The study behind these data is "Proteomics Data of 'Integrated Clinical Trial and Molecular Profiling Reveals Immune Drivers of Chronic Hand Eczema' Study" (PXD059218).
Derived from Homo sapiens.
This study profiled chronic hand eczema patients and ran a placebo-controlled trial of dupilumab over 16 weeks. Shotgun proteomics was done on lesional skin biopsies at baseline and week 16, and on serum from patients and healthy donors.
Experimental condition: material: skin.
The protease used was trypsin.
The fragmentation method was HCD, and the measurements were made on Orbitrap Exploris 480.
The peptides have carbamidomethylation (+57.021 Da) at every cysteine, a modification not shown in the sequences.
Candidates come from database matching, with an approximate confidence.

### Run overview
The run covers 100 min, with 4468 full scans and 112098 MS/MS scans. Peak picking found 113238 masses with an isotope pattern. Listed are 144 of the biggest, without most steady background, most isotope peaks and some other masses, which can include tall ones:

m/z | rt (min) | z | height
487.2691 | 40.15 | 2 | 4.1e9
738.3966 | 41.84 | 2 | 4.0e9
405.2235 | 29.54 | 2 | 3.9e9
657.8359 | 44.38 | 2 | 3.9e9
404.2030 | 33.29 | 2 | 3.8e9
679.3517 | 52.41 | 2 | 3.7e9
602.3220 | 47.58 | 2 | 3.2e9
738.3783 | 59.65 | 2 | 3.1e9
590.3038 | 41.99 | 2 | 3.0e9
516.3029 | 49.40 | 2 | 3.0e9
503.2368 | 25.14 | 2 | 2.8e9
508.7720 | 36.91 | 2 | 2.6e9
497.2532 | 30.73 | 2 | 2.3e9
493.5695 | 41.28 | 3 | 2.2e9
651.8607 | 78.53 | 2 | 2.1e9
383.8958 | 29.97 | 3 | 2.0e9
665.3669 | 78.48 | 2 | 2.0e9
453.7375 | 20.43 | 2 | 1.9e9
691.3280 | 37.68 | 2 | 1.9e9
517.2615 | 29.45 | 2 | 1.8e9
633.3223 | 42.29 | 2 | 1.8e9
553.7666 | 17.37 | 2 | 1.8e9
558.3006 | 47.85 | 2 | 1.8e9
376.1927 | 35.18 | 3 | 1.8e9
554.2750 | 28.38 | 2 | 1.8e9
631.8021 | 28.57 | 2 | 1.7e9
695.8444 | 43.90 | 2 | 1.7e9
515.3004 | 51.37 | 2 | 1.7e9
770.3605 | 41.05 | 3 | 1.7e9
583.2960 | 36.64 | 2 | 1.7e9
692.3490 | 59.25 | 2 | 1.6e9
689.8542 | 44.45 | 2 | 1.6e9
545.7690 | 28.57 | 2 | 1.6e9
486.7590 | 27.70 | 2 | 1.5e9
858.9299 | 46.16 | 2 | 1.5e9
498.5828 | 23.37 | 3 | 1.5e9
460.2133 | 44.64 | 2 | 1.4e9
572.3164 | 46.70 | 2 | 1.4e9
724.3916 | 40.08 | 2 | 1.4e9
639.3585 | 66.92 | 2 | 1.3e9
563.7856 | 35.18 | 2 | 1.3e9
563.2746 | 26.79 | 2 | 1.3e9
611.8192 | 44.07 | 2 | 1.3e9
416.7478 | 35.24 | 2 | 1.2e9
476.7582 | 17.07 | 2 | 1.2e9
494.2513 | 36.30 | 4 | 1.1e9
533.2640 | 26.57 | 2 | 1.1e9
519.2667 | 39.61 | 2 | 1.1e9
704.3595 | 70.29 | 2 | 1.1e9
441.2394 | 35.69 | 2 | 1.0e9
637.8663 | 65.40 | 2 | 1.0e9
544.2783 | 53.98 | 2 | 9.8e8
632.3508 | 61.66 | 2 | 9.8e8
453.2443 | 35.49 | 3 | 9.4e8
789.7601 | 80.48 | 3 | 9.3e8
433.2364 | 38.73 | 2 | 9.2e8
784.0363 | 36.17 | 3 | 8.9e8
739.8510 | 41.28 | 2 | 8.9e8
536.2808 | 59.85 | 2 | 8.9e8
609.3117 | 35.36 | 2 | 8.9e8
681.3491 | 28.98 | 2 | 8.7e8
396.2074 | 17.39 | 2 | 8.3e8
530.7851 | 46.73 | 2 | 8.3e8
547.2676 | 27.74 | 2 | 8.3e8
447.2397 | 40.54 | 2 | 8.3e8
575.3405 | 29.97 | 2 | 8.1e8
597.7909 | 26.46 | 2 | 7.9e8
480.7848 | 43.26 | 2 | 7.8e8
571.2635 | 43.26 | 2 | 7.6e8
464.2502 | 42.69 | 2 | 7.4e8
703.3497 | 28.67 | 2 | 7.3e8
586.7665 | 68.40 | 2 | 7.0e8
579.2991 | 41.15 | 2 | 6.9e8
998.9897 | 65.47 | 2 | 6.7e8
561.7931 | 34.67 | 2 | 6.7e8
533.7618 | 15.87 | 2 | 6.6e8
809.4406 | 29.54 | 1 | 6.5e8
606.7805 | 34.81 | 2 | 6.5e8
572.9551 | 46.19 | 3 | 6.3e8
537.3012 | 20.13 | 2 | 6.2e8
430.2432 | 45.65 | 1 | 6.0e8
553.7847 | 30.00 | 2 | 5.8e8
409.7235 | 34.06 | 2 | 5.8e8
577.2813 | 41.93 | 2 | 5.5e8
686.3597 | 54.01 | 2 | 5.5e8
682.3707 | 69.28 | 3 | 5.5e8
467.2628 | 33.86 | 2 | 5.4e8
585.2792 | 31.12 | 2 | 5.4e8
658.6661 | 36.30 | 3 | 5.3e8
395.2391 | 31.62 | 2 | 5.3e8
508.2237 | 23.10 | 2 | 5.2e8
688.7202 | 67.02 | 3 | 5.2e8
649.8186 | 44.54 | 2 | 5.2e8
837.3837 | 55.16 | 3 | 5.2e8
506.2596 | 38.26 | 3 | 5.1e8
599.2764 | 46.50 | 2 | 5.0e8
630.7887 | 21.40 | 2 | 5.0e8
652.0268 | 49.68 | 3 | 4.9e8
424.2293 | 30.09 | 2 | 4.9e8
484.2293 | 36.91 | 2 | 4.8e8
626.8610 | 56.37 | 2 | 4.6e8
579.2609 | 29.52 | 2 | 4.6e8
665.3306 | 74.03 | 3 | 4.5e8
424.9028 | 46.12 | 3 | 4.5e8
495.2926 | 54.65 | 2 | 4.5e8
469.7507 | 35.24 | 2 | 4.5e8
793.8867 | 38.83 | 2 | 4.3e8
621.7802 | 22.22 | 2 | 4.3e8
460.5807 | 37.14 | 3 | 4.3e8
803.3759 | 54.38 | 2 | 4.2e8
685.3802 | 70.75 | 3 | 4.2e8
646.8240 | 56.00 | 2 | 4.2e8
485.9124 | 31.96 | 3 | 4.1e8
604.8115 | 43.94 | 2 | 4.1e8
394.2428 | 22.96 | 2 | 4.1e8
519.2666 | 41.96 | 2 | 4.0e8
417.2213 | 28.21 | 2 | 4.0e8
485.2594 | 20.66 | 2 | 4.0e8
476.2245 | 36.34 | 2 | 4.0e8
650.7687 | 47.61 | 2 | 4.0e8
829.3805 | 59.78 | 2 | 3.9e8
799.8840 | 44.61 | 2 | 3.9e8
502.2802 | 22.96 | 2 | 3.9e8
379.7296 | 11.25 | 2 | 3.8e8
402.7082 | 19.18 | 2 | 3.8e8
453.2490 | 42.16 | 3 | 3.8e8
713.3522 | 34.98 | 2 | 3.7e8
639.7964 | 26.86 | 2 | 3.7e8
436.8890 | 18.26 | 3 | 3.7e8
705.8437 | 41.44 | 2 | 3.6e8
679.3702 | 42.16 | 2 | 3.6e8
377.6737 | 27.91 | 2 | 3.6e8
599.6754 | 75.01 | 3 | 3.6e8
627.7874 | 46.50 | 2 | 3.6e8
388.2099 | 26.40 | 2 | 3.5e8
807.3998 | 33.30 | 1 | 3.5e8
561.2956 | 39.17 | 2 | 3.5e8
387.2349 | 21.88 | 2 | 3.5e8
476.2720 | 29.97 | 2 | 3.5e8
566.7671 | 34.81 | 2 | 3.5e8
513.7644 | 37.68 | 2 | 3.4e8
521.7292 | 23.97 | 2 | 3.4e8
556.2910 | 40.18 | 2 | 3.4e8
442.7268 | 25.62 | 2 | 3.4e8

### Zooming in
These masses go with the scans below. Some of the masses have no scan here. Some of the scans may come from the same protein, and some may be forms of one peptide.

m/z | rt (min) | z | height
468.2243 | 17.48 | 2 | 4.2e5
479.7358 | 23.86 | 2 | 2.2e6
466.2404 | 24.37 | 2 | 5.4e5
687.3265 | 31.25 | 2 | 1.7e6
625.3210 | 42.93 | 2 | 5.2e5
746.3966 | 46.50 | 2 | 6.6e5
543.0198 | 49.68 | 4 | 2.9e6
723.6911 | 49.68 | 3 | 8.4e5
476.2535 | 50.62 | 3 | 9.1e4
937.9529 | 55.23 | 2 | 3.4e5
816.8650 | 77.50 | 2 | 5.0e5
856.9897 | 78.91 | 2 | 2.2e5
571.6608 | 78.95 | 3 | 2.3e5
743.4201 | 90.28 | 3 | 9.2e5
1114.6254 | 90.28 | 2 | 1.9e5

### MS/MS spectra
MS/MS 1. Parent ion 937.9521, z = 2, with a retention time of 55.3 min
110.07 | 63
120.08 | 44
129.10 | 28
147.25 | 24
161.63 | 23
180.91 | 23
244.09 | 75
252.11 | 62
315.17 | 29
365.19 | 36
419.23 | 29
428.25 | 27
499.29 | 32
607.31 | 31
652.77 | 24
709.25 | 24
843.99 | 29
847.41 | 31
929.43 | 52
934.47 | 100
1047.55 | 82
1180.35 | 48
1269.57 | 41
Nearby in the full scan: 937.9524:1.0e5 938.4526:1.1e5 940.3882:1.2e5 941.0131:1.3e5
What each peak is: b2 at 244.09 | y8 at 847.41 | prec-NH3²⁺ at 929.43 | y9 at 934.47 | y10 at 1047.55
Rank 1: NEINGNWISASSINEAR [good]

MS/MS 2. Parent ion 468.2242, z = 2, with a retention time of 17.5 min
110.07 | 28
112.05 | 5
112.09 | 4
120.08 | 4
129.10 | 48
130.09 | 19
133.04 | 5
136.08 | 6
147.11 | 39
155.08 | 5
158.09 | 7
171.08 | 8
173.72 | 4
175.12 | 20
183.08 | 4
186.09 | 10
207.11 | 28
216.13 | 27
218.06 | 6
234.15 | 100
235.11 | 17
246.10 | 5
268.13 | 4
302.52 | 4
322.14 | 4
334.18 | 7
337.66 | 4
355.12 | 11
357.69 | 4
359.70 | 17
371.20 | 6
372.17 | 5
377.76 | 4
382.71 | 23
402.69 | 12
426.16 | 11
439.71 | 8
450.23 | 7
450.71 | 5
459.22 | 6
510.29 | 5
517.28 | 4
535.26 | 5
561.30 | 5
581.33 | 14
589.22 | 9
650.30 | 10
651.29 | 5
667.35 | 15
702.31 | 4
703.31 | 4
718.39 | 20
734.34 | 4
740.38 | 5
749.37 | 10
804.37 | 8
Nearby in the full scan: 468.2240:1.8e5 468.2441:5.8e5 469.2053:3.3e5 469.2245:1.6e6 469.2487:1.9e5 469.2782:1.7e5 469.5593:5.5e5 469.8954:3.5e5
What each peak is: Imm-H at 110.07 | y1-H2O at 129.10 | y1-NH3 at 130.09 | Imm-C(cam) at 133.04 | Imm-Y at 136.08 | y1 at 147.11 | int AY-CO at 207.11 | y2-H2O at 216.13 | b2 at 218.06 | y2 at 234.15 | int AY at 235.11 | b3 at 355.12 | y6²⁺ at 359.70 | int HAY at 372.17 | b4 at 426.16 | y7²⁺ at 439.71 | prec-H2O²⁺ at 459.22 | y4 at 510.29 | y5 at 581.33 | b5 at 589.22 | b6 at 702.31 | y6 at 718.39
Rank 1: GCHAYLSK [firm]

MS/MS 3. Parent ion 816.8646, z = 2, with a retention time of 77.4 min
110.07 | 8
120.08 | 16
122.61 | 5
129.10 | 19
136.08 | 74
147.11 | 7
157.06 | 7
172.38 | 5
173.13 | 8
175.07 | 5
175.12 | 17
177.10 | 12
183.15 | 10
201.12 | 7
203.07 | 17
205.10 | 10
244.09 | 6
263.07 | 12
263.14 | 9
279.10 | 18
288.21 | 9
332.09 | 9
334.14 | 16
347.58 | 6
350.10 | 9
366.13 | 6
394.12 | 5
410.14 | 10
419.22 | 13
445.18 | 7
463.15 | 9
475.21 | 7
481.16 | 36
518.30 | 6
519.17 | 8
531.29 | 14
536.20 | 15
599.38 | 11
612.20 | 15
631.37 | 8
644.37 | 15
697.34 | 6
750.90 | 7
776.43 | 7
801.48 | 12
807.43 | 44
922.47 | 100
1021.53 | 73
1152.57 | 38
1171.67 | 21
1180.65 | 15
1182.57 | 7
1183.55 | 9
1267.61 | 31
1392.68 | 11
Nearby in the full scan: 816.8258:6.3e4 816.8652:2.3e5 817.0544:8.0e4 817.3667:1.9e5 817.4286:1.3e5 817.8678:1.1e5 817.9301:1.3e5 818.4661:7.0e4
What each peak is: Imm-Y at 136.08 | a2 at 175.07 | y1 at 175.12 | b2 at 203.07 | int NE at 244.09 | int DY at 279.10 | y2 at 288.21 | b3 at 366.13 | int DYD at 394.12 | int YDM at 410.14 | b4-H2O at 463.15 | b4 at 481.16 | y4 at 531.29 | b5 at 612.20 | y5 at 644.37 | y6 at 807.43 | y7 at 922.47 | y8 at 1021.53 | y9 at 1152.57 | y10 at 1267.61
Rank 1: SDYDMVDYLNELR [firm]
Probably mixed in: DM(ox)SIQELAVLVSGQK [z=2] - y1 at 147.11 | b2 at 263.07 | b3 at 350.10 | y4 at 419.22 | y5 at 518.30 | y8 at 801.48 | y11 at 1171.67

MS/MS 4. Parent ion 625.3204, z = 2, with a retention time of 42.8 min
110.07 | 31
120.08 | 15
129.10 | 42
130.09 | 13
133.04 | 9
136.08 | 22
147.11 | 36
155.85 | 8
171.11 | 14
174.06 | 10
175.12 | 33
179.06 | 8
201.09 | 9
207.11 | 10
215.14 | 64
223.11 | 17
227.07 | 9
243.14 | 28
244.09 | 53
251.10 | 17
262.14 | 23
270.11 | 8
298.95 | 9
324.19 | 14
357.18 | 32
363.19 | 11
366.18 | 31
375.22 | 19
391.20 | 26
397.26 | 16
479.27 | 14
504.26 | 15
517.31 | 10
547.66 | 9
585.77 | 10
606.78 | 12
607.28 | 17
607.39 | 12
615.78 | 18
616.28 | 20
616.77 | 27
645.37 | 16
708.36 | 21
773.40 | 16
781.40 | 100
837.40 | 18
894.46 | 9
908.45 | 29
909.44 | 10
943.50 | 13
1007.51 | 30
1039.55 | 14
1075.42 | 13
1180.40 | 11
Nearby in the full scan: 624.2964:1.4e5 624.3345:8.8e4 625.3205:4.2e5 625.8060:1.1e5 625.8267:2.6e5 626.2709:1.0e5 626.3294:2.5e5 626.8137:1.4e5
What each peak is: y1-H2O at 129.10 | y1-NH3 at 130.09 | y1 at 147.11 | a2 at 215.14 | b2 at 243.14 | b3-H2O at 324.19 | y9²⁺ at 504.26 | y6 at 708.36 | y7-CH4SO at 773.40 | y7 at 837.40 | y8 at 908.45 | y9 at 1007.51
Rank 1: EIVAESDVM(ox)LK [fair]

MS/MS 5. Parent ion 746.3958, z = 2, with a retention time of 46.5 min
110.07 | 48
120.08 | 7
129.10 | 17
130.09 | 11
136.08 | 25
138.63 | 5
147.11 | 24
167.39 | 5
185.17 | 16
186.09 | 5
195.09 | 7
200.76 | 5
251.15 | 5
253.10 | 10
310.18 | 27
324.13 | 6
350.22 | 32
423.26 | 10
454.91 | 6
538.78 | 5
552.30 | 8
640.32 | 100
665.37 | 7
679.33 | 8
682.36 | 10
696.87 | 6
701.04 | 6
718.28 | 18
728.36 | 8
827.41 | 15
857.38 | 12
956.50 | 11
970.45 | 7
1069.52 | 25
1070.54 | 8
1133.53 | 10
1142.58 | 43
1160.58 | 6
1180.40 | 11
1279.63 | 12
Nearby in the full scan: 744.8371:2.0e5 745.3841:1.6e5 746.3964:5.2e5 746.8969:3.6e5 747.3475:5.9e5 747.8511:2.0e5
What each peak is: Imm-H at 110.07 | y1-H2O at 129.10 | y1-NH3 at 130.09 | Imm-Y at 136.08 | y1 at 147.11 | a2 at 185.17 | int HG at 195.09 | int LH at 251.15 | y2 at 310.18 | int HGE at 324.13 | b3 at 350.22 | y3 at 423.26 | y4 at 552.30 | y10²⁺ at 640.32 | y11²⁺ at 696.87 | b7 at 827.41 | y7 at 956.50 | b9 at 1069.52 | y9 at 1142.58 | y10 at 1279.63
Rank 1: VLHGEQYLELYK [firm]

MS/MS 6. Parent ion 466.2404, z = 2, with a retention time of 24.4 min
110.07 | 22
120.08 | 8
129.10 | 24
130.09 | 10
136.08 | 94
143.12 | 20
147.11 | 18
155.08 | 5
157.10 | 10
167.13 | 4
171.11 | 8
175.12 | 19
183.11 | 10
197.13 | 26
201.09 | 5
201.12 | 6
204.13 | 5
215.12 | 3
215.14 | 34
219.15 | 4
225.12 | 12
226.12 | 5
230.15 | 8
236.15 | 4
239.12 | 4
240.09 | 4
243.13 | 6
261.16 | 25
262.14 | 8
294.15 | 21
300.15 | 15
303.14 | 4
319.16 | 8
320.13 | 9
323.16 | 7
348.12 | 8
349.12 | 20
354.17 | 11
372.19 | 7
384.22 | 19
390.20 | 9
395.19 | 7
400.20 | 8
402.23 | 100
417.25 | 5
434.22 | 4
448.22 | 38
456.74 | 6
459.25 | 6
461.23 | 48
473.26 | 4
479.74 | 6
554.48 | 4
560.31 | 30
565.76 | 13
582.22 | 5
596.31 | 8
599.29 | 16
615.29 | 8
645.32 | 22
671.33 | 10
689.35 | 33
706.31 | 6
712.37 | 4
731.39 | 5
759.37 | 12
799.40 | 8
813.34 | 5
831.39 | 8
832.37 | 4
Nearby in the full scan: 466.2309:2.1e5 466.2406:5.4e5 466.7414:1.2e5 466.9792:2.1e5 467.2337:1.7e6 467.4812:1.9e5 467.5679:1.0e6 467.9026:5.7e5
What each peak is: y1-H2O at 129.10 | y1-NH3 at 130.09 | y1 at 147.11 | y2 at 204.13 | a2 at 215.14 | b2-H2O at 225.12 | b2 at 243.13 | y3 at 261.16 | b3-H2O at 354.17 | y4-H2O at 372.19 | y4 at 390.20 | y5 at 461.23 | y6 at 560.31 | b6 at 671.33 | y7 at 689.35
Rank 1: ELEVAEGGK [firm]

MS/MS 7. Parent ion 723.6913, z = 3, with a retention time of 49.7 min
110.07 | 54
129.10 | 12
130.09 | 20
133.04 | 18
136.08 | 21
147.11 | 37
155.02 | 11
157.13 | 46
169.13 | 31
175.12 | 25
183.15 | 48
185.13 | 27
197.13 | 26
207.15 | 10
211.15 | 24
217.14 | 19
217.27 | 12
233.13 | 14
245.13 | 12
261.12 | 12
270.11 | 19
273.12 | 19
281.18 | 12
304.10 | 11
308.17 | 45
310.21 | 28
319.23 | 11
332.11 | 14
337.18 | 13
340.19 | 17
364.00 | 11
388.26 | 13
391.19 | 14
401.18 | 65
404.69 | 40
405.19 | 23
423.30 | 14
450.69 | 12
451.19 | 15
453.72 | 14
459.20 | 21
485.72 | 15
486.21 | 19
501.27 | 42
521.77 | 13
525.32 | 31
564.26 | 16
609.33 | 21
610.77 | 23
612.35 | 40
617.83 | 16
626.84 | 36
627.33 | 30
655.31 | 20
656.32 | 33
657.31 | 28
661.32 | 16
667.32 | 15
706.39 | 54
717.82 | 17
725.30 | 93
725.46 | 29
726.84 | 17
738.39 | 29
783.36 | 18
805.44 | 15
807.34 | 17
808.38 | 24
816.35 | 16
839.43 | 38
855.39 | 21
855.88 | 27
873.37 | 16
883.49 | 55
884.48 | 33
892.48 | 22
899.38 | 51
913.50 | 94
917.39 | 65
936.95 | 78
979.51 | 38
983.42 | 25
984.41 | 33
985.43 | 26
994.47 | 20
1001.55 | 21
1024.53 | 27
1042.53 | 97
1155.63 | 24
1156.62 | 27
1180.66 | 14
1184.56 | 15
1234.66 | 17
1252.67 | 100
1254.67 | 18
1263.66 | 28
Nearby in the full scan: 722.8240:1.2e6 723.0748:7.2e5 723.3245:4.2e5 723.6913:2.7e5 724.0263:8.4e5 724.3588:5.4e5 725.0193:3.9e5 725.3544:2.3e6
What each peak is: Imm-H at 110.07 | y1-H2O at 129.10 | y1-NH3 at 130.09 | Imm-C(cam) at 133.04 | y1 at 147.11 | b3 at 308.17 | int PIE at 340.19 | y3 at 388.26 | b8-NH3²⁺ at 450.69 | b8²⁺ at 459.20 | int HSFN at 486.21 | y9²⁺ at 521.77 | y4 at 525.32 | y5 at 612.35 | y11-H2O²⁺ at 617.83 | y11²⁺ at 626.84 | b6 at 656.32 | b7 at 816.35 | b8-H2O at 899.38 | y8 at 913.50 | b8 at 917.39 | y9-H2O at 1024.53 | y9 at 1042.53 | y10 at 1155.63 | y11-H2O at 1234.66 | y11 at 1252.67
Rank 1: VAHSFNCTPIEGMLSHQLK [firm]

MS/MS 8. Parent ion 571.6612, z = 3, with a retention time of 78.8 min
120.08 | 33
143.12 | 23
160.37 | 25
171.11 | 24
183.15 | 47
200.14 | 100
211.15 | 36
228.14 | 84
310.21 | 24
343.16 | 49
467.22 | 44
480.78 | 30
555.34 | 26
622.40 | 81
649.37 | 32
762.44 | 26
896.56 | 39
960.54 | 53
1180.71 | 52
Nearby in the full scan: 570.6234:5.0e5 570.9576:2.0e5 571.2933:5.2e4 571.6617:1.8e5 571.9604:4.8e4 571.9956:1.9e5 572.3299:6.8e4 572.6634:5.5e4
What each peak is: a2 at 183.15 | b2 at 211.15 | b3 at 310.21 | y8²⁺ at 480.78 | b6 at 622.40 | y5 at 649.37 | y6 at 762.44 | y8 at 960.54
Rank 1: PLVIQAMPTLIELM(ox)K [good]

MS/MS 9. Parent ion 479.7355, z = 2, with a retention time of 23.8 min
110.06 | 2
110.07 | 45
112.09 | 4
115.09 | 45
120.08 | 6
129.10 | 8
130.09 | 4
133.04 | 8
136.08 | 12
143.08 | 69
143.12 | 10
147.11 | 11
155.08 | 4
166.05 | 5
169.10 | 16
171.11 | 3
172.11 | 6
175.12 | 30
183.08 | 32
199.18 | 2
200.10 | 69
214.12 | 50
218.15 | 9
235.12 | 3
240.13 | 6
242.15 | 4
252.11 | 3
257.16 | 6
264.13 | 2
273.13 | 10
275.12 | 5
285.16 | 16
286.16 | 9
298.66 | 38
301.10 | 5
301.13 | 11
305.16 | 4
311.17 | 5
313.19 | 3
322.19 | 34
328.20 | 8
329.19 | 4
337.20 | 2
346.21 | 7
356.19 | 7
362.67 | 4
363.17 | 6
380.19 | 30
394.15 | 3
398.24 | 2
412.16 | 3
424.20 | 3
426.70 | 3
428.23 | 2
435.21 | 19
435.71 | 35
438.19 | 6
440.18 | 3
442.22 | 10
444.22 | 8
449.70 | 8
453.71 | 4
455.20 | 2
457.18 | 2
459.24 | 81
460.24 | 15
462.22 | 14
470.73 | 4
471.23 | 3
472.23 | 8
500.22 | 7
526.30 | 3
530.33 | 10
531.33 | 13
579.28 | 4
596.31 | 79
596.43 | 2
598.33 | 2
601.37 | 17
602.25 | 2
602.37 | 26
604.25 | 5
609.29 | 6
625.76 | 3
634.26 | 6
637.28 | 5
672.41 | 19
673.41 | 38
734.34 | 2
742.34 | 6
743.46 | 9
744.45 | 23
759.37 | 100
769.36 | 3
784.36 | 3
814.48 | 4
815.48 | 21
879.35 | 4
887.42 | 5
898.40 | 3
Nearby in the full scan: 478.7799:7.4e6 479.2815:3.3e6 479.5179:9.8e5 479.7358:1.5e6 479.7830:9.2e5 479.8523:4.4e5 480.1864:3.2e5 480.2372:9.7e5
What each peak is: Imm-H at 110.07 | Imm-R-NH3 at 112.09 | Imm-F at 120.08 | Imm-Y at 136.08 | a2 at 172.11 | y1 at 175.12 | b2-NH3 at 183.08 | b2 at 200.10 | int YH-CO at 273.13 | int HH at 275.12 | y4²⁺ at 298.66 | int YH at 301.13 | y2-NH3 at 305.16 | y2 at 322.19 | b3 at 363.17 | y5²⁺ at 380.19 | int YHH at 438.19 | y3-NH3 at 442.22 | y3 at 459.24 | prec-H2O²⁺ at 470.73 | prec-NH3²⁺ at 471.23 | a4 at 472.23 | b4 at 500.22 | y4-NH3 at 579.28 | y4 at 596.31 | a5 at 609.29 | b5 at 637.28 | y5-NH3 at 742.34 | y5 at 759.37
Rank 1: QAYHHFR [fair]
Probably mixed in: AAAAAAALQAK [z=2] - b2 at 143.08 | y1 at 147.11 | b3 at 214.12 | y2 at 218.15 | y3 at 346.21 | b5 at 356.19 | y5 at 530.33 | y6 at 601.37 | y7 at 672.41 | y9 at 814.48

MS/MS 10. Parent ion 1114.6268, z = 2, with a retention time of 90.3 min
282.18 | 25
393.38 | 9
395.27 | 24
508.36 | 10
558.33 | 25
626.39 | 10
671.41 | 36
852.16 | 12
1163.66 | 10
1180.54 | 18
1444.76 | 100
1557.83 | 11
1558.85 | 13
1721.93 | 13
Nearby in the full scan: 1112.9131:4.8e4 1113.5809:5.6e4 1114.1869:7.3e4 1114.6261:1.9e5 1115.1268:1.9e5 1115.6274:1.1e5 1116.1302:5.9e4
What each peak is: b3 at 282.18 | b4 at 395.27 | b5 at 508.36 | int PALLY at 558.33 | b6 at 671.41 | y13 at 1444.76 | y14 at 1557.83
Rank 1: IPALLYLPGQQSLLAFAEQR [good]

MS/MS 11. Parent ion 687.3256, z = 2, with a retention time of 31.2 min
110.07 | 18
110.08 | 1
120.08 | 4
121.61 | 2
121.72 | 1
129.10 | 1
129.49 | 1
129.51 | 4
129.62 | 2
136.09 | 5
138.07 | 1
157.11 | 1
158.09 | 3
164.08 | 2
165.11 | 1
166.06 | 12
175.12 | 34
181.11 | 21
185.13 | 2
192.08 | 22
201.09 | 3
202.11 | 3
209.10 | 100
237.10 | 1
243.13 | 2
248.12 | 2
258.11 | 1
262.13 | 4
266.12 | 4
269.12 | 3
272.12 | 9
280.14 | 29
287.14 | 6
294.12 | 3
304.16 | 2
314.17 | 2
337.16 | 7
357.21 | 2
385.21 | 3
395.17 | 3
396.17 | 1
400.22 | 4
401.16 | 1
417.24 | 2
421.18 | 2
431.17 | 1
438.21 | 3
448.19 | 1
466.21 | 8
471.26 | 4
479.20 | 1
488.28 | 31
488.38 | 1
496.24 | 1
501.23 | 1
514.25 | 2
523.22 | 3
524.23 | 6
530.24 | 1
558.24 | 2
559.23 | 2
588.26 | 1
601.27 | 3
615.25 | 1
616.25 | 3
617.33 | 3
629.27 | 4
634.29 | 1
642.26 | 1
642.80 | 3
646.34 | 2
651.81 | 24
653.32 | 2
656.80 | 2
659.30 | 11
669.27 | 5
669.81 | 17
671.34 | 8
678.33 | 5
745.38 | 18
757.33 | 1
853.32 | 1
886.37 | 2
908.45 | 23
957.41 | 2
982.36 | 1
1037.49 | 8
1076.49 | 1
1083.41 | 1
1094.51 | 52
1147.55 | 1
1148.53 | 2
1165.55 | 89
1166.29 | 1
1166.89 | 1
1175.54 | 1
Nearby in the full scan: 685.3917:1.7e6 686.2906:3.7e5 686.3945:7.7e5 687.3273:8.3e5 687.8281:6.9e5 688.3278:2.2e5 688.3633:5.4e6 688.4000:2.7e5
What each peak is: -
Rank 1: no peptide assigned

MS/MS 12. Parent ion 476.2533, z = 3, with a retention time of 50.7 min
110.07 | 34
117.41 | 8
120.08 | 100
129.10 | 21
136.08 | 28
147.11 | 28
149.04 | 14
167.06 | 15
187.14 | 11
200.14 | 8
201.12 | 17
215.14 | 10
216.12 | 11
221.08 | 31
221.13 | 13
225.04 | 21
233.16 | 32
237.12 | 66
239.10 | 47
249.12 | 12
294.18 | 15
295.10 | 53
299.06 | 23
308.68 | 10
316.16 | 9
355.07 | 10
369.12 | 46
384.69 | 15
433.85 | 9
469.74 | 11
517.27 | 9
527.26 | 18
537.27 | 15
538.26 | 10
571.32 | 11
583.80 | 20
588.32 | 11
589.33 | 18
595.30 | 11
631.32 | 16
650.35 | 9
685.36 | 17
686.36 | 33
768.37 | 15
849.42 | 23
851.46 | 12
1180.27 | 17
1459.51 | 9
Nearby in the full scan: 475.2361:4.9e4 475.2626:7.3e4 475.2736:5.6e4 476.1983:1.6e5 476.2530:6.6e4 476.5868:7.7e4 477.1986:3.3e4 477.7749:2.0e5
What each peak is: Imm-H at 110.07 | Imm-F at 120.08 | a2 at 233.16 | y5²⁺ at 316.16 | y6²⁺ at 384.69 | y8²⁺ at 469.74 | y4 at 517.27 | y9²⁺ at 527.26 | y10²⁺ at 583.80 | y5 at 631.32 | y6 at 768.37
Rank 1: FLLDGLHNEVNR [firm]

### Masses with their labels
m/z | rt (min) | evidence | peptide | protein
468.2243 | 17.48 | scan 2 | GCHAYLSK | CAP1
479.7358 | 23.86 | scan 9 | QAYHHFR (uncertain) | -
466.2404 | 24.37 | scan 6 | ELEVAEGGK | CDC37
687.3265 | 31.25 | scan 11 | unknown | -
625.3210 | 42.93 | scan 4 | EIVAESDVM(ox)LK (uncertain) | NT5C3A, if the peptide is right
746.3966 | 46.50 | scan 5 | VLHGEQYLELYK | HSD17B4
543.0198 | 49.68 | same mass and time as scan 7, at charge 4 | VAHSFNCTPIEGMLSHQLK | PA2G4
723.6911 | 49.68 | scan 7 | VAHSFNCTPIEGMLSHQLK | PA2G4
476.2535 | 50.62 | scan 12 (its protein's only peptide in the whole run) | FLLDGLHNEVNR | USP2 (rests on one peptide)
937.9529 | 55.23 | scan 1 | NEINGNWISASSINEAR | PDCD4
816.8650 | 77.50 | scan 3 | SDYDMVDYLNELR | KPNB1
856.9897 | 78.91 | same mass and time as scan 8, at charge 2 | PLVIQAMPTLIELM(ox)K | KPNB1
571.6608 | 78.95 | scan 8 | PLVIQAMPTLIELM(ox)K | KPNB1
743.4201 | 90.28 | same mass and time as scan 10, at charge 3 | IPALLYLPGQQSLLAFAEQR | NEU2
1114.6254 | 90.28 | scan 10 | IPALLYLPGQQSLLAFAEQR | NEU2

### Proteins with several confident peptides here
- Scans 3 and 8: 2 peptides of Importin subunit beta-1 (KPNB1, Q14974). These scans cover residues 404-418 and 750-762 of its 876 residues.